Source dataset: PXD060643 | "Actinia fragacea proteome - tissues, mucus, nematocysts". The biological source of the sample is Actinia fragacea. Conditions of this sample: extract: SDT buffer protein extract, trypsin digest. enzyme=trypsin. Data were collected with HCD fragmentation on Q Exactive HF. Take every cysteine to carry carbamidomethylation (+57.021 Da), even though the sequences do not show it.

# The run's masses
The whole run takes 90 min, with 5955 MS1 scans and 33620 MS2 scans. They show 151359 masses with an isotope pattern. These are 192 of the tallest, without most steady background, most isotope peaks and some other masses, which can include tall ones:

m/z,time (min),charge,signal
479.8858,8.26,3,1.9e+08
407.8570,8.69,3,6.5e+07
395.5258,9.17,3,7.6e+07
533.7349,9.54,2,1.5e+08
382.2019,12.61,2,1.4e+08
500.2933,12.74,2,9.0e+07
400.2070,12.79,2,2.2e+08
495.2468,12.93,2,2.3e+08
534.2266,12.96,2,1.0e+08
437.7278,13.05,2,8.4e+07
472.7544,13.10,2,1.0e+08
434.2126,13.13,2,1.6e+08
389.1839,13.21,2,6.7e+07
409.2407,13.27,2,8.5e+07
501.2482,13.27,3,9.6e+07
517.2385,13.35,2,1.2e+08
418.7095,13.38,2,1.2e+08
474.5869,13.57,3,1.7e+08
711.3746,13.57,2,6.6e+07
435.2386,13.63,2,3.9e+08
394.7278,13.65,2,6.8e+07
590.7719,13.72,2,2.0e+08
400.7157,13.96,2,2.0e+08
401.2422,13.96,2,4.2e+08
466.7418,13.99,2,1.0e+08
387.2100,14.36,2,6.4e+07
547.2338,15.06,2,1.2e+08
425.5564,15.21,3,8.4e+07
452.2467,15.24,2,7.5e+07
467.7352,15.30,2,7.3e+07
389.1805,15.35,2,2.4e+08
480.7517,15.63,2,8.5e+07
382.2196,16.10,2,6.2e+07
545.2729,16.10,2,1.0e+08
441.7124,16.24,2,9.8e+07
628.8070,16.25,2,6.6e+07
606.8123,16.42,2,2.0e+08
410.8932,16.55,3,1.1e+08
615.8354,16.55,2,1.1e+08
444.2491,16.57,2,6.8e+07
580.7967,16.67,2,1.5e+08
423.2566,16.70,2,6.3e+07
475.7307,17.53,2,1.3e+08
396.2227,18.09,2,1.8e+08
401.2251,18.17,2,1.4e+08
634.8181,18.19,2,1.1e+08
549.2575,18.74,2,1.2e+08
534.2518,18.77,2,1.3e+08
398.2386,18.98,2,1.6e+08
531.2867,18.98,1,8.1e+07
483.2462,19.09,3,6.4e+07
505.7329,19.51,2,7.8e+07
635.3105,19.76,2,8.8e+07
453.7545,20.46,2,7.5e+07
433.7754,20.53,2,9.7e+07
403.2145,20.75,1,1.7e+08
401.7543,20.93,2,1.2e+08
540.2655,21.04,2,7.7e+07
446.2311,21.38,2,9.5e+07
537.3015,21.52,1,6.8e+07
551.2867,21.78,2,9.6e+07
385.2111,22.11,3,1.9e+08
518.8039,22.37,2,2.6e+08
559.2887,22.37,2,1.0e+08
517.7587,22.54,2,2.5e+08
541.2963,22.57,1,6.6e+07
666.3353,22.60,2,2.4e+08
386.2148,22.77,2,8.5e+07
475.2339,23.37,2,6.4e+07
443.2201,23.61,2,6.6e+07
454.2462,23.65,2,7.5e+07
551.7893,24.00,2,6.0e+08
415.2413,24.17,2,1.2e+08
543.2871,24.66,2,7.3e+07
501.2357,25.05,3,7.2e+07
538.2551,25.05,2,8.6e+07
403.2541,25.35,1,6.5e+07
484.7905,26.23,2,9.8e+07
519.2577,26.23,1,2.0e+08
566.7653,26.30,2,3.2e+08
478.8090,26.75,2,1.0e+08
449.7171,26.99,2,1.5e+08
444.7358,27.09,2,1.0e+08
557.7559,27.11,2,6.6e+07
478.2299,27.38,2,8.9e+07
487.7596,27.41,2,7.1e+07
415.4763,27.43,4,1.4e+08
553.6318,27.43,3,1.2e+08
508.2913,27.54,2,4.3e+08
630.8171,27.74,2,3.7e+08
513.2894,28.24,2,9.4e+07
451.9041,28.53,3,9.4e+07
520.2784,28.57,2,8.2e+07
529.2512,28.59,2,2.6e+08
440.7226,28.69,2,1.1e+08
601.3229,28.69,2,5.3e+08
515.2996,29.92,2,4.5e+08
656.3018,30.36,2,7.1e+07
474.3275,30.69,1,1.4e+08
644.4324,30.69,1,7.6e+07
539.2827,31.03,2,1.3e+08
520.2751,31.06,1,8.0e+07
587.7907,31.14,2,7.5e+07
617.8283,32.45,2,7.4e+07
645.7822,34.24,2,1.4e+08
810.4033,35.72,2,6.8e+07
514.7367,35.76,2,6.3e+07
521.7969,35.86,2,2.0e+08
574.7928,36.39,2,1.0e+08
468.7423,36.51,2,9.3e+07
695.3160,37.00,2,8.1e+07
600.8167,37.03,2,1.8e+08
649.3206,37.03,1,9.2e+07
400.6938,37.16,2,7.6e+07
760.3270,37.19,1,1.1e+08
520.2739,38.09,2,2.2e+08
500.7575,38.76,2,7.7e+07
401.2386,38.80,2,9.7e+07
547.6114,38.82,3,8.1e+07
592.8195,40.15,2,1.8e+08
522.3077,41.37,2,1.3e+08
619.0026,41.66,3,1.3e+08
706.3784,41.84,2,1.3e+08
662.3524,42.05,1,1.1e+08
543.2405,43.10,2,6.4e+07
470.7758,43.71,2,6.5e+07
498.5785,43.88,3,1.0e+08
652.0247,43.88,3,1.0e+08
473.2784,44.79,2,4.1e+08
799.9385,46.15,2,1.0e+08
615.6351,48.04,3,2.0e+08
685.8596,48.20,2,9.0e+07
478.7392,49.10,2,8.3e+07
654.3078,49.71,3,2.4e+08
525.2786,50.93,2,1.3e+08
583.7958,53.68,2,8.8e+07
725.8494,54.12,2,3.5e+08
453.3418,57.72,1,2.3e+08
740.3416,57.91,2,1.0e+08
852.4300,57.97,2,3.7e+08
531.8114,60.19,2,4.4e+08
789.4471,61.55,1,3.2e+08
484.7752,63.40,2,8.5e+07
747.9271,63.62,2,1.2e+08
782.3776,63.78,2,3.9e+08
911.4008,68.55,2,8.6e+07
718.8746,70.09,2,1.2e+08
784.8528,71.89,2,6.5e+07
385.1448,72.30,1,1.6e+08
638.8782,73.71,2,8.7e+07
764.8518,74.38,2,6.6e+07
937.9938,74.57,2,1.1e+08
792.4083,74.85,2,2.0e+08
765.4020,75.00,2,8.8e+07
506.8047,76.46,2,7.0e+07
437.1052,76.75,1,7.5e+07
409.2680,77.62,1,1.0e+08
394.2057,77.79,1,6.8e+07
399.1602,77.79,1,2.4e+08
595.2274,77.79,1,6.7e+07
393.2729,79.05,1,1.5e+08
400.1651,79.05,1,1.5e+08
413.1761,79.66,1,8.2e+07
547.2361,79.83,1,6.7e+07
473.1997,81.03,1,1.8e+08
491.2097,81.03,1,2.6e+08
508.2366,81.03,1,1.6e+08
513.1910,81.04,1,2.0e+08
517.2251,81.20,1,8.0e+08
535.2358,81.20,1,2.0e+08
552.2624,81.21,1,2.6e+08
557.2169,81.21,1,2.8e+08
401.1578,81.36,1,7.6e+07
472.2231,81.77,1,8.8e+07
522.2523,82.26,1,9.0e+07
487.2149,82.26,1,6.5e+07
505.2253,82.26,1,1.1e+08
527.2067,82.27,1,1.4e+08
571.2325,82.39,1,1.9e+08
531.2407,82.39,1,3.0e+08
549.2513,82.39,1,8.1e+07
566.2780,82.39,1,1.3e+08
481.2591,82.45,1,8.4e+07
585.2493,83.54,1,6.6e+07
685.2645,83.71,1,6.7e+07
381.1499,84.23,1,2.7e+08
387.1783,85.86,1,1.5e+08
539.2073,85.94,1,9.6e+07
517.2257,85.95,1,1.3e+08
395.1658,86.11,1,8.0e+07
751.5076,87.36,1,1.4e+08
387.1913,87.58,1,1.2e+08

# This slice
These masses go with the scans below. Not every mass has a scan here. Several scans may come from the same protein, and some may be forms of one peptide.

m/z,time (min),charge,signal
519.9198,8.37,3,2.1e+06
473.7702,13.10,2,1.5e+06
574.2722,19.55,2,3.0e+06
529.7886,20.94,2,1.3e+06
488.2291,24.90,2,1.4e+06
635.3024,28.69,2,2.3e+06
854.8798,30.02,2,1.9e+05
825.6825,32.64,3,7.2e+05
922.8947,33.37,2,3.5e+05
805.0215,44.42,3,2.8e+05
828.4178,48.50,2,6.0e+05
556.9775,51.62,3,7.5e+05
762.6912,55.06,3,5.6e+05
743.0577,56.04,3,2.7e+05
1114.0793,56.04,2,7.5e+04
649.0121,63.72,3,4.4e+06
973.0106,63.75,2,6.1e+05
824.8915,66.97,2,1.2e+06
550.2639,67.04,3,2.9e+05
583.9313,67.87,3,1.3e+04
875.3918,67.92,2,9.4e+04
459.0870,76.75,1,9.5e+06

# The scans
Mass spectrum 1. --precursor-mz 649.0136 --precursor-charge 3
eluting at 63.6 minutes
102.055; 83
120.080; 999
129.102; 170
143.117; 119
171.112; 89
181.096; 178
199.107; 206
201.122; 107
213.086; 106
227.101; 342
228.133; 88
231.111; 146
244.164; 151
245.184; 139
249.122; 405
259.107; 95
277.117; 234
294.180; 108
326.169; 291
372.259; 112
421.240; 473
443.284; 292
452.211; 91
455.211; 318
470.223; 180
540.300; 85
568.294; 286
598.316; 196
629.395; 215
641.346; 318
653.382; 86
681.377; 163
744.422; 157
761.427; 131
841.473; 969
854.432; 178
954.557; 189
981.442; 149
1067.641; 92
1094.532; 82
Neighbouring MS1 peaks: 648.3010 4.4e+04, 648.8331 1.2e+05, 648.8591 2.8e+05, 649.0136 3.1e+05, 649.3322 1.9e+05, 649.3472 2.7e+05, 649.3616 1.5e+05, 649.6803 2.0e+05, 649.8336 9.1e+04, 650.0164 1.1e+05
Peak identities:
244.164 y2+
372.259 y3+
629.395 y6+
744.422 y7+
841.473 y8+
421.240 y8++
954.557 y9+
1067.641 y10+
761.427 y14++
277.117 b2+
129.102 y1-H2O+
259.107 b2-H2O+
102.055 a1+
249.122 a2+
199.107 int(PE-CO)
201.122 int(TV)
213.086 int(PD)
227.101 int(PE)
326.169 int(PEV)
455.211 int(PEVE)
470.223 int(PDGTV)
568.294 int(PEVEL)
598.316 int(PDGTVK)
681.377 int(PEVELL)
120.080 imm(F)
Call: EFFPEVELLPDGTVKPK
Posterior probability: 99%
Protein: guanylate kinase (LOC116288068, A0A6P8H575, Actinia tenebrosa)

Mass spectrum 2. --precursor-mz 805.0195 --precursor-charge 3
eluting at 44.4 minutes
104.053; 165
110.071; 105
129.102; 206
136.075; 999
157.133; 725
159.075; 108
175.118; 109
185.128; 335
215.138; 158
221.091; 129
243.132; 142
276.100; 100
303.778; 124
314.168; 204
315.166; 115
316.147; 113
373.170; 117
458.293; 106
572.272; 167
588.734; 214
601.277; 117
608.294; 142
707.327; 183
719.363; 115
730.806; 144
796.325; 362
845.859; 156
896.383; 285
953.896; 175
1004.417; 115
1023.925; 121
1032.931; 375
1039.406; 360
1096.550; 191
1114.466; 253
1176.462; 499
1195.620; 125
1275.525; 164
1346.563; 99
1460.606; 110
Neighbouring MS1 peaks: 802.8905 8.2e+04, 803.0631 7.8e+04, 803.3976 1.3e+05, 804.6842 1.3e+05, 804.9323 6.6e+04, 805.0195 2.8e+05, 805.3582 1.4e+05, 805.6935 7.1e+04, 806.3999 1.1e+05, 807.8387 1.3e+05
Peak identities:
175.118 y1+
707.327 y7+
1039.406 y10+
1176.462 y11+
588.734 y11++
1275.525 y12+
1346.563 y13+
1460.606 y14+
730.806 y14++
796.325 y15++
845.859 y16++
896.383 y17++
953.896 y18++
1004.417 y19++
1032.931 y20++
1114.466 y21++
185.128 b2+
1023.925 y20-H2O++
157.133 a2+
159.075 int(GT)
221.091 int(YG)
316.147 int(DTV)
104.053 imm(M)
110.071 imm(H)
136.075 imm(Y)
Call: ALYGTDTVMNAVHGCDSSESAAR isolated at M+1
Posterior probability: 99%
Protein: guanylate kinase (LOC116288068, A0A6P8H575, Actinia tenebrosa)

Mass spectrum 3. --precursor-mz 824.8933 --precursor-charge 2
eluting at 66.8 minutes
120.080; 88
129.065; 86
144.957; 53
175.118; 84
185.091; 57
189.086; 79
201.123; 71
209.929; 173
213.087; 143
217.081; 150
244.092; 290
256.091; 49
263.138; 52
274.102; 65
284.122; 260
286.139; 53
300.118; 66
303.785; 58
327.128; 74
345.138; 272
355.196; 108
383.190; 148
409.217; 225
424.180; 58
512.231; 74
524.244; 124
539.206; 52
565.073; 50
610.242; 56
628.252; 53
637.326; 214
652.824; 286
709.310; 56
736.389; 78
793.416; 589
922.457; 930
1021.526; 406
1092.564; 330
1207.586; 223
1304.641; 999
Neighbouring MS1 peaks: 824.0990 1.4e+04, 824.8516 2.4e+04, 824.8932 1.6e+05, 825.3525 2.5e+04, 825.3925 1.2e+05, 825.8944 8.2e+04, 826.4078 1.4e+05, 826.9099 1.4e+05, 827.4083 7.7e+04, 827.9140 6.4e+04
Peak identities:
175.118 y1+
409.217 y3+
524.244 y4+
637.326 y5+
736.389 y6+
793.416 y7+
922.457 y8+
1021.526 y9+
1092.564 y10+
1207.586 y11+
1304.641 y12+
652.824 y12++
129.065 b2+
244.092 b3+
345.138 b4+
628.252 b7+
327.128 b4-H2O+
424.180 b5-H2O+
539.206 b6-H2O+
610.242 b7-H2O+
709.310 b8-H2O+
185.091 int(PD-CO)
189.086 int(DT-CO)
213.087 int(PD)
217.081 int(DT)
256.091 int(GDT-H2O)
274.102 int(GDT)
284.122 int(PDA)
286.139 int(DAV)
383.190 int(PDAV)
512.231 int(PDAVE)
120.080 imm(F)
Call: AGDTPDAVEGVIDSFR
Posterior probability: 99%
Protein: guanylate kinase (LOC116288068, A0A6P8H575, Actinia tenebrosa)

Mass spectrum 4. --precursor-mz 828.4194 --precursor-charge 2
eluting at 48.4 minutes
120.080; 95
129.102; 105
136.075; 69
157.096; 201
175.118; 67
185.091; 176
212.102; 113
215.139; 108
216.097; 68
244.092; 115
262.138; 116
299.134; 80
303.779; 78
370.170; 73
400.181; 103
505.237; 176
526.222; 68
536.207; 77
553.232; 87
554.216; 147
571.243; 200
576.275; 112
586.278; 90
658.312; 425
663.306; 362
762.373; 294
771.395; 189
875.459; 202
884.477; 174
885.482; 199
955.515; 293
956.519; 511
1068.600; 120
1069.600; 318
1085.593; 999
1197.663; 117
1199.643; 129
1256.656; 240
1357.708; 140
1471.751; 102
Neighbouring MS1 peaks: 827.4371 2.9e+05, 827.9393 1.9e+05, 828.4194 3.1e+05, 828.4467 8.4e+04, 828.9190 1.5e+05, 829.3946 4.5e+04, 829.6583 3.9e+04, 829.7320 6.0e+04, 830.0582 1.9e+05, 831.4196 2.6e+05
Peak identities:
262.138 y2+
505.237 y4+
576.275 y5+
663.306 y6+
762.373 y7+
875.459 y8+
1085.593 y10+
1199.643 y11+
1256.656 y12+
1357.708 y13+
1471.751 y14+
185.091 b2+
299.134 b3+
400.181 b4+
571.243 b6+
129.102 y1-H2O+
553.232 b6-H2O+
554.216 b6-NH3+
157.096 a2+
212.102 int(PN)
216.097 int(NT)
370.170 int(PNTG)
Call: SPNTGNPIIVSAGWDK
Posterior probability: 99%
Protein: Small ribosomal subunit protein RACK1 (LOC116294139, A0A6P8HXZ7, Actinia tenebrosa)

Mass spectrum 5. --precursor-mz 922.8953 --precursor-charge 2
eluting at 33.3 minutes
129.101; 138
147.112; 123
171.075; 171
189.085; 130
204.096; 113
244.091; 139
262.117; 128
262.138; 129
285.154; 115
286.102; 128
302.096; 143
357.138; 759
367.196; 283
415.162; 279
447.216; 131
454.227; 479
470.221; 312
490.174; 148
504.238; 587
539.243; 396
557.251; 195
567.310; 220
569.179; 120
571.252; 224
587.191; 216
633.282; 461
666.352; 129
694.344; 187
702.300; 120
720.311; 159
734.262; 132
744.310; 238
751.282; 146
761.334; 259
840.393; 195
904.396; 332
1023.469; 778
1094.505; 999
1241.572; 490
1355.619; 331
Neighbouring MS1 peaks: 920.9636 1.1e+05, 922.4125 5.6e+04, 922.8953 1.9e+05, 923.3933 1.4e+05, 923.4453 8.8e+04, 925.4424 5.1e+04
Peak identities:
147.112 y1+
262.138 y2+
447.216 y4+
504.238 y5+
633.282 y6+
761.334 y7+
1023.469 y9+
1094.505 y10+
1241.572 y11+
1355.619 y12+
189.085 b2+
490.174 b5+
751.282 b7+
129.101 y1-H2O+
744.310 y7-NH3+
539.243 y10-NH3++
171.075 b2-H2O+
286.102 b3-H2O+
587.191 b6-NH3+
734.262 b7-NH3+
244.091 int(EN)
262.117 int(NF)
302.096 int(DGE)
Call: STDGENFAVYQEGGQDK
Posterior probability: 99%
Protein: guanylate kinase (LOC116288068, A0A6P8H575, Actinia tenebrosa)

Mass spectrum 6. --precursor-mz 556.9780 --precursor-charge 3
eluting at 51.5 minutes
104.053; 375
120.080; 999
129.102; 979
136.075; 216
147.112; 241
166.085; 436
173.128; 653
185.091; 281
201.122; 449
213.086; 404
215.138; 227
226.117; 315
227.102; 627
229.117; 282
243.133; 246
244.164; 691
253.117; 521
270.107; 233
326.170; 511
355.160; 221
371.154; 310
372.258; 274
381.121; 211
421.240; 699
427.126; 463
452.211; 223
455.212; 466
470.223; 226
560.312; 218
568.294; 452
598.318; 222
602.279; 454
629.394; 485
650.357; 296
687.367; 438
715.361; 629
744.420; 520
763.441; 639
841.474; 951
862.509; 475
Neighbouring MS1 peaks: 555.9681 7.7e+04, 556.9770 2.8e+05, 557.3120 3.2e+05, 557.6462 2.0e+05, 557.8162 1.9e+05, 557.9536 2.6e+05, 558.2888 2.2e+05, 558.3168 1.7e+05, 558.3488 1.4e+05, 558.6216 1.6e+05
Against scan 1, this peptide measures about 276.11 Da lighter. Shared peaks include that scan's y2+, y3+, y6+, y7+, y8+ and y8++.
Peak identities:
147.112 y1+
244.164 y2+
372.258 y3+
629.394 y6+
744.420 y7+
841.474 y8+
421.240 y8++
602.279 b5+
715.361 b6+
129.102 y1-H2O+
687.367 a6+
270.107 int(PDG)
326.170 int(PEV)
371.154 int(PDGT)
455.212 int(PEVE)
470.223 int(PDGTV)
568.294 int(PEVEL)
598.318 int(PDGTVK)
120.080 imm(F)
Call: FPEVELLPDGTVKPK
Posterior probability: 99%
Protein: guanylate kinase (LOC116288068, A0A6P8H575, Actinia tenebrosa)

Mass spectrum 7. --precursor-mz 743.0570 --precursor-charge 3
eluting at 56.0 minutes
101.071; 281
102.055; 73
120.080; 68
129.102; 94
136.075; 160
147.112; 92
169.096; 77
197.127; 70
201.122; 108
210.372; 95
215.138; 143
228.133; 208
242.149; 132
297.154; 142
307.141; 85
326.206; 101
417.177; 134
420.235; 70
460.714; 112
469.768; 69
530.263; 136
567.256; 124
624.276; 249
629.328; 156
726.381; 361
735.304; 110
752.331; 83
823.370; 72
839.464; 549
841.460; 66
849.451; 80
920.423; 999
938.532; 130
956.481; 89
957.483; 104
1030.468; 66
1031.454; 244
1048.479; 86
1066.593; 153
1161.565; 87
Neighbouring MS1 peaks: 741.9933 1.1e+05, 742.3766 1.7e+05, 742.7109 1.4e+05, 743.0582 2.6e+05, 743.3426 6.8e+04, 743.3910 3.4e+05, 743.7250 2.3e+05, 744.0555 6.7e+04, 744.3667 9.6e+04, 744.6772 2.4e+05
Peak identities:
147.112 y1+
307.141 y2+
567.256 y4+
624.276 y5+
752.331 y6+
823.370 y7+
920.423 y8+
460.714 y8++
1048.479 y9+
1161.565 y10+
129.102 y1-H2O+
735.304 y6-NH3+
1031.454 y9-NH3+
297.154 int(QPA)
101.071 imm(Q)
136.075 imm(Y)
Call: IPMTAPVLNQIQPAQGPYCK isolated at M+1
Posterior probability: 85%
Protein: Ubiquinone biosynthesis monooxygenase COQ6, mitochondrial-like (LOC116287572, A0A6P8HBQ5, Actinia tenebrosa)

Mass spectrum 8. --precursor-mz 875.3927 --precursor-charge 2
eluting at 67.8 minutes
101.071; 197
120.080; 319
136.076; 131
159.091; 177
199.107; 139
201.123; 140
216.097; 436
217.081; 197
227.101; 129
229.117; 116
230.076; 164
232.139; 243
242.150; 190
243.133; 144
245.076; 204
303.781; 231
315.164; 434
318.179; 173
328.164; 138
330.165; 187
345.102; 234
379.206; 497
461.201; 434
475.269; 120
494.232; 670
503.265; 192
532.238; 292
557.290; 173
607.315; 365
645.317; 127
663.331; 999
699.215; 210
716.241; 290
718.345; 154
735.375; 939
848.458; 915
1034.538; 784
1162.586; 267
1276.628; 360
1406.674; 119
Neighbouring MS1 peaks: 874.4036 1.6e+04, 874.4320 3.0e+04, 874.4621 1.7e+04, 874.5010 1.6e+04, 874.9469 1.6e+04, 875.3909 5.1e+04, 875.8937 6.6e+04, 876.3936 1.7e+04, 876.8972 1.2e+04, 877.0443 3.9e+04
Peak identities:
232.139 y2+
379.206 y3+
494.232 y4+
607.315 y5+
735.375 y6+
848.458 y7+
1034.538 y8+
1162.586 y9+
1276.628 y10+
230.076 b2+
345.102 b3+
716.241 b6+
718.345 y6-NH3+
699.215 b6-NH3+
201.123 int(ID-CO)
217.081 int(DE-CO)
229.117 int(ID)
242.150 int(IQ)
245.076 int(DE)
101.071 imm(Q)
120.080 imm(F)
159.091 imm(W)
Call: DNDENQWIQIDFGR
Posterior probability: 99%
Protein: guanylate kinase (LOC116288068, A0A6P8H575, Actinia tenebrosa)

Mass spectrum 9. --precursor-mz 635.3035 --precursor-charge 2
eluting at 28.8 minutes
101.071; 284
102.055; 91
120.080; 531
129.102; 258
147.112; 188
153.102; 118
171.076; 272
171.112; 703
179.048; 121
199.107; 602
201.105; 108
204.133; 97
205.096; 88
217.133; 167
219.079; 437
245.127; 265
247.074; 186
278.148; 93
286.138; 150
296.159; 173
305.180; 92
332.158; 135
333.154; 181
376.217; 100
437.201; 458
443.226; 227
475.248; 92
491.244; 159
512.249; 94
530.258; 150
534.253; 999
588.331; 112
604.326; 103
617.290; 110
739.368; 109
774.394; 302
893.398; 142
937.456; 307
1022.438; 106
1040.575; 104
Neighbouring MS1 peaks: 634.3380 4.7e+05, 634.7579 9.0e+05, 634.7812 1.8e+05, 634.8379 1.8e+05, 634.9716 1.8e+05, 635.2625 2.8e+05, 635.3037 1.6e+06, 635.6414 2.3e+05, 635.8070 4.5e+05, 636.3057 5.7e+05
Peak identities:
147.112 y1+
475.248 y4+
588.331 y5+
774.394 y7+
937.456 y8+
205.096 b2+
333.154 b3+
129.102 y1-H2O+
101.071 imm(Q)
102.055 imm(E)
120.080 imm(F)
Call: FGQYGEIQEAK
Posterior probability: 99%
Protein: Heterogeneous nuclear ribonucleoprotein A1-like (LOC116292888, A0A6P8HM69, Actinia tenebrosa)

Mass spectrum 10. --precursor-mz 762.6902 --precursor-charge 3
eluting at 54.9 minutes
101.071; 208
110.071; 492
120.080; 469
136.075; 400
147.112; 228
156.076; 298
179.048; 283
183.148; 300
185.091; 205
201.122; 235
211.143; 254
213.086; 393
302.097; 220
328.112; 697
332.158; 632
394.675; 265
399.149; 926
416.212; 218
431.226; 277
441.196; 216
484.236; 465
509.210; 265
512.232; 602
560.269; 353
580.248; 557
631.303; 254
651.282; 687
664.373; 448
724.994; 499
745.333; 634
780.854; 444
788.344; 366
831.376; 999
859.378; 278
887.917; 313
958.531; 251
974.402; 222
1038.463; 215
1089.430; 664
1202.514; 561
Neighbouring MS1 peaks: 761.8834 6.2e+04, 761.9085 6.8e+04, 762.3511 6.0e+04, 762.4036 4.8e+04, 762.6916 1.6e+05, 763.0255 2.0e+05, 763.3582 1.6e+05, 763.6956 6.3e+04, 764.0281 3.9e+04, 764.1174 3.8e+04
Peak identities:
509.210 y4+
580.248 y5+
651.282 y6+
788.344 y7+
394.675 y7++
859.378 y8+
974.402 y9+
1089.430 y10+
1202.514 y11+
745.333 y14++
780.854 y15++
831.376 y16++
887.917 y17++
1038.463 y20++
724.994 y21+++
211.143 b2+
441.196 b4+
512.232 b5+
183.148 a2+
484.236 a5+
185.091 int(PD-CO)
201.122 int(SI)
213.086 int(PD)
302.097 int(DDA)
328.112 int(PDD)
399.149 int(PDDA)
110.071 imm(H)
Call: IPDDAITASSILDDAHAASSCR
Posterior probability: 99%
Protein: guanylate kinase (LOC116288068, A0A6P8H575, Actinia tenebrosa)

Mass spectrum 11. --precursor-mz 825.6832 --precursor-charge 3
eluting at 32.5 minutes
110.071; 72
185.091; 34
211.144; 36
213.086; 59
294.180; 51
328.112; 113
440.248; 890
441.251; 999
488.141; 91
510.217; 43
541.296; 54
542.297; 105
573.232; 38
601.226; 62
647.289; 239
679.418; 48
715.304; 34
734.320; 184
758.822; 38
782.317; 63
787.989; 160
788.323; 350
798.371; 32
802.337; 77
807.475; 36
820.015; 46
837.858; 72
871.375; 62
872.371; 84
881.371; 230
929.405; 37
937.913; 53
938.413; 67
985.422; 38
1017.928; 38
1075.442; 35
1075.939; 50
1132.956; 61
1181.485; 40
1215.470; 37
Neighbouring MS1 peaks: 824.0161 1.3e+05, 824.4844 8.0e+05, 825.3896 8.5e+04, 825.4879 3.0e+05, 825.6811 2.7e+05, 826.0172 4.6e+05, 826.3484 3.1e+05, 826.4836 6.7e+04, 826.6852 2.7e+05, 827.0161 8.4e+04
Peak identities:
647.289 y5+
734.320 y6+
871.375 y7+
985.422 y8+
1215.470 y10+
715.304 y12++
758.822 y13++
802.337 y14++
837.858 y15++
881.371 y16++
937.913 y17++
1017.928 y18++
1075.442 y19++
1132.956 y20++
1181.485 y21++
787.989 y21+++
211.144 b2+
601.226 b5+
872.371 b8+
929.405 y17-NH3++
573.232 a5+
820.015 precursor-NH3+++
328.112 int(PDD)
488.141 int(PDDC)
110.071 imm(H)
788.323 y21+++ isotope
938.413 y17++ isotope
1075.939 y19++ isotope
Call: IPDDCISASSTLDDNHSPSQCR
Posterior probability: 99%
Protein: guanylate kinase (LOC116288068, A0A6P8H575, Actinia tenebrosa)

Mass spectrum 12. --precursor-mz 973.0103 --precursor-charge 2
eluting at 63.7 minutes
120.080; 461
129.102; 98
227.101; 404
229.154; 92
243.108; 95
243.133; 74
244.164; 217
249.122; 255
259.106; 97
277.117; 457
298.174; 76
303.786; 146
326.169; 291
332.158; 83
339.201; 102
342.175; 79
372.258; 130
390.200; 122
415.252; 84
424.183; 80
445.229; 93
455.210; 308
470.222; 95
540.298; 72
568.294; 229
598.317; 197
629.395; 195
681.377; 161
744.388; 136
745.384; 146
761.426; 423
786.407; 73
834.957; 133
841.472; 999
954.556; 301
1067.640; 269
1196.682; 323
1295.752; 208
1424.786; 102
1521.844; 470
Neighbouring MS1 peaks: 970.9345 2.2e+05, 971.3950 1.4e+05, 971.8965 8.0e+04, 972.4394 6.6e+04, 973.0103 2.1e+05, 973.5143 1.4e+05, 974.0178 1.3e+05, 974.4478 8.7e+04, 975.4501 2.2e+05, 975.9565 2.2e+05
Same neutral mass as scan 1, at another charge and at about the same time. Recurring here: scan 1's b2+, y2+, y3+, y6+, y8+, y9+, y10+ and y14++.
Peak identities:
244.164 y2+
372.258 y3+
629.395 y6+
841.472 y8+
954.556 y9+
1067.640 y10+
1196.682 y11+
1295.752 y12+
1424.786 y13+
1521.844 y14+
761.426 y14++
834.957 y15++
277.117 b2+
424.183 b3+
129.102 y1-H2O+
259.106 b2-H2O+
249.122 a2+
227.101 int(PE)
243.133 int(EL)
326.169 int(PEV)
455.210 int(PEVE)
470.222 int(PDGTV)
568.294 int(PEVEL)
598.317 int(PDGTVK)
681.377 int(PEVELL)
120.080 imm(F)
Call: EFFPEVELLPDGTVKPK
Posterior probability: 90%
Protein: guanylate kinase (LOC116288068, A0A6P8H575, Actinia tenebrosa)

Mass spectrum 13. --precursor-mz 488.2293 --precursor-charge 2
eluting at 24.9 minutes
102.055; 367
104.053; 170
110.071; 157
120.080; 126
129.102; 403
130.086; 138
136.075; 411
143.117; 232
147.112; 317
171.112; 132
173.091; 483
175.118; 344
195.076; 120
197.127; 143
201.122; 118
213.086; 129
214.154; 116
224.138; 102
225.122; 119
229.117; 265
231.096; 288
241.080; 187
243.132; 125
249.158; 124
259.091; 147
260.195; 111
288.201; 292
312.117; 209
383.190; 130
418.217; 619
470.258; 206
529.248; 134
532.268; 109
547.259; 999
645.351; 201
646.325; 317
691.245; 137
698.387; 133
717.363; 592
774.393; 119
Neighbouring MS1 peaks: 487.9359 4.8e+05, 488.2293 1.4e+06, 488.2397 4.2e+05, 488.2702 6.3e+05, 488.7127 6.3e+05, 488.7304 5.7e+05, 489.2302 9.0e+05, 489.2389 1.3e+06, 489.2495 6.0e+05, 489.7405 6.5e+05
Peak identities:
175.118 y1+
418.217 y3+
547.259 y4+
646.325 y5+
717.363 y6+
259.091 b2+
529.248 y4-H2O+
241.080 b2-H2O+
312.117 b3-H2O+
102.055 a1+
231.096 a2+
143.117 int(AV-CO)
171.112 int(AV)
201.122 int(VE-CO)
229.117 int(VE)
Call: EEAVEGWR
Posterior probability: 99%
Protein: guanylate kinase (LOC116288068, A0A6P8H575, Actinia tenebrosa)

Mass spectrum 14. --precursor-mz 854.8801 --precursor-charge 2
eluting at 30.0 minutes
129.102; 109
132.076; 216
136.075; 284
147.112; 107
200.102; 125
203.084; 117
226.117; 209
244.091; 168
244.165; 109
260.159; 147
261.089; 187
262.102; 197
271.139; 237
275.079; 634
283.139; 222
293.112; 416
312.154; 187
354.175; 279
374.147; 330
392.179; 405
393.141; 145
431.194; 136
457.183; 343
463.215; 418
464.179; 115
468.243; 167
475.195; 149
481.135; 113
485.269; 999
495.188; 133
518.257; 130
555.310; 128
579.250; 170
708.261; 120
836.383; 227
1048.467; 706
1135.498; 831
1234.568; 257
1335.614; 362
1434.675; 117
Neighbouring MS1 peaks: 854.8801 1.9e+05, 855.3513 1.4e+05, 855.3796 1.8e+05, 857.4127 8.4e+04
Peak identities:
147.112 y1+
579.250 y6+
836.383 y9+
1048.467 y11+
1135.498 y12+
1234.568 y13+
1335.614 y14+
1434.675 y15+
275.079 b2+
374.147 b3+
475.195 b4+
129.102 y1-H2O+
457.183 b4-H2O+
Call: NCVTVSPDGSLCASGGK
Posterior probability: 99%
Protein: Small ribosomal subunit protein RACK1 (LOC116294139, A0A6P8HXZ7, Actinia tenebrosa)

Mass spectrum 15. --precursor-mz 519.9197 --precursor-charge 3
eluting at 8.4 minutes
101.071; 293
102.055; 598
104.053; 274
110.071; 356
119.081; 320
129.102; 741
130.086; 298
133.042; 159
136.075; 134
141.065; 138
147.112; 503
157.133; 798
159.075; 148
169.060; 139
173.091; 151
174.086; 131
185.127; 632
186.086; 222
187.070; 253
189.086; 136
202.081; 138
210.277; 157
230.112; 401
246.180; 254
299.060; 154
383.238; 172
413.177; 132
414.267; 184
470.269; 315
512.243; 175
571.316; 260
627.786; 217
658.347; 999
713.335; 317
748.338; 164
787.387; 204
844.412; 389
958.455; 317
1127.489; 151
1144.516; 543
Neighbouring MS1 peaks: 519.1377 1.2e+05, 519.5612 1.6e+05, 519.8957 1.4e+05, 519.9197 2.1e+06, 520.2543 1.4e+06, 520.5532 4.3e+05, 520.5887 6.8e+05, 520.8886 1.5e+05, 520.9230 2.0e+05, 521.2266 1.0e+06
Peak identities:
147.112 y1+
246.180 y2+
383.238 y3+
470.269 y4+
571.316 y5+
658.347 y6+
787.387 y7+
844.412 y8+
958.455 y9+
1144.516 y11+
185.127 b2+
129.102 y1-H2O+
130.086 y1-NH3+
1127.489 y11-NH3+
627.786 y12-H2O++
157.133 a2+
159.075 int(GE-CO)
169.060 int(GE-H2O)
173.091 int(AT)
186.086 int(QG)
187.070 int(GE)
189.086 int(ST)
230.112 int(TQ)
413.177 int(STSH)
101.071 imm(Q)
102.055 imm(E)
110.071 imm(H)
Call: IATQGENGESTSHVK
Posterior probability: 99%
Protein: guanylate kinase (LOC116288068, A0A6P8H575, Actinia tenebrosa)

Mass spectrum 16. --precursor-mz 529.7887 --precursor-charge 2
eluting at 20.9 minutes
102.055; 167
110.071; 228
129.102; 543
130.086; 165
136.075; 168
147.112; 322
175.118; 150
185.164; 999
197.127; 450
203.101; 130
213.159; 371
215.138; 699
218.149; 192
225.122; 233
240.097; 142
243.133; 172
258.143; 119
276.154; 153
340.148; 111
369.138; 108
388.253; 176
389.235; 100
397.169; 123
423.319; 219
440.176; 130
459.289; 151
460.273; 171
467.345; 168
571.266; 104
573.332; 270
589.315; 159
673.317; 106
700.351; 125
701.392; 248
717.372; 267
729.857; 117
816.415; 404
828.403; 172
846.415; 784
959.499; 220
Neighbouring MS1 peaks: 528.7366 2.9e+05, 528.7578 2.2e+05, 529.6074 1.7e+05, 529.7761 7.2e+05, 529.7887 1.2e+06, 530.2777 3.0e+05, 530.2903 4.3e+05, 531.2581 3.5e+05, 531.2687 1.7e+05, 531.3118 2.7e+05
Peak identities:
147.112 y1+
276.154 y2+
389.235 y3+
460.273 y4+
589.315 y5+
717.372 y6+
846.415 y7+
959.499 y8+
213.159 b2+
129.102 y1-H2O+
130.086 y1-NH3+
258.143 y2-H2O+
700.351 y6-NH3+
828.403 y7-H2O+
185.164 a2+
215.138 int(LE-CO)
225.122 int(LE-H2O)
243.133 int(LE)
102.055 imm(E)
Call: VLEQEAIEK
Posterior probability: 99%
Protein: guanylate kinase (LOC116288068, A0A6P8H575, Actinia tenebrosa)

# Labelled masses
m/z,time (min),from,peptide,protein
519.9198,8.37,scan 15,IATQGENGESTSHVK,guanylate kinase (A0A6P8H575)
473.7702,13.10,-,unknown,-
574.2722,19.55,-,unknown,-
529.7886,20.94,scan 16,VLEQEAIEK,guanylate kinase (A0A6P8H575)
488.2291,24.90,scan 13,EEAVEGWR,guanylate kinase (A0A6P8H575)
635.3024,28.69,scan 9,FGQYGEIQEAK,Heterogeneous nuclear ribonucleoprotein A1-like (A0A6P8HM69)
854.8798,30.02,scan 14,NCVTVSPDGSLCASGGK,Small ribosomal subunit protein RACK1 (A0A6P8HXZ7)
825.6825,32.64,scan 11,IPDDCISASSTLDDNHSPSQCR,guanylate kinase (A0A6P8H575)
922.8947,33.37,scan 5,STDGENFAVYQEGGQDK,guanylate kinase (A0A6P8H575)
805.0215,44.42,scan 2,ALYGTDTVMNAVHGCDSSESAAR isolated at M+1,guanylate kinase (A0A6P8H575)
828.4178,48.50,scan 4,SPNTGNPIIVSAGWDK,Small ribosomal subunit protein RACK1 (A0A6P8HXZ7)
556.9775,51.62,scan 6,FPEVELLPDGTVKPK,guanylate kinase (A0A6P8H575)
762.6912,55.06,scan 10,IPDDAITASSILDDAHAASSCR,guanylate kinase (A0A6P8H575)
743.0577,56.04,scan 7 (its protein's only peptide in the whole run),IPMTAPVLNQIQPAQGPYCK isolated at M+1,"Ubiquinone biosynthesis monooxygenase COQ6, mitochondrial-like (A0A6P8HBQ5) (rests on one peptide)"
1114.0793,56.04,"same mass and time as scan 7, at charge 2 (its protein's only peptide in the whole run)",IPMTAPVLNQIQPAQGPYCK isolated at M+1,"Ubiquinone biosynthesis monooxygenase COQ6, mitochondrial-like (A0A6P8HBQ5) (rests on one peptide)"
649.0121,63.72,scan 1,EFFPEVELLPDGTVKPK,guanylate kinase (A0A6P8H575)
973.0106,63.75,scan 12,EFFPEVELLPDGTVKPK,guanylate kinase (A0A6P8H575)
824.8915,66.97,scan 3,AGDTPDAVEGVIDSFR,guanylate kinase (A0A6P8H575)
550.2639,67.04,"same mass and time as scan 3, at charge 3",AGDTPDAVEGVIDSFR,guanylate kinase (A0A6P8H575)
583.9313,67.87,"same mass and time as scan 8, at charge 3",DNDENQWIQIDFGR,guanylate kinase (A0A6P8H575)
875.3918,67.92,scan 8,DNDENQWIQIDFGR,guanylate kinase (A0A6P8H575)
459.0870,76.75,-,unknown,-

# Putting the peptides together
- Scans 1, 2, 3, 5, 6, 8, 10, 11, 12, 13, 15 and 16: 11 peptides of guanylate kinase (LOC116288068, A0A6P8H575, Actinia tenebrosa). These scans cover residues 299-314, 335-357, 456-463, 654-670, 695-716, 753-767, 847-868, 885-898, 926-942 and 990-998 of its 1359 residues.
- Scans 4 and 14: 2 peptides of Small ribosomal subunit protein RACK1 (LOC116294139, A0A6P8HXZ7, Actinia tenebrosa). These scans cover residues 157-172 and 196-212 of its 315 residues.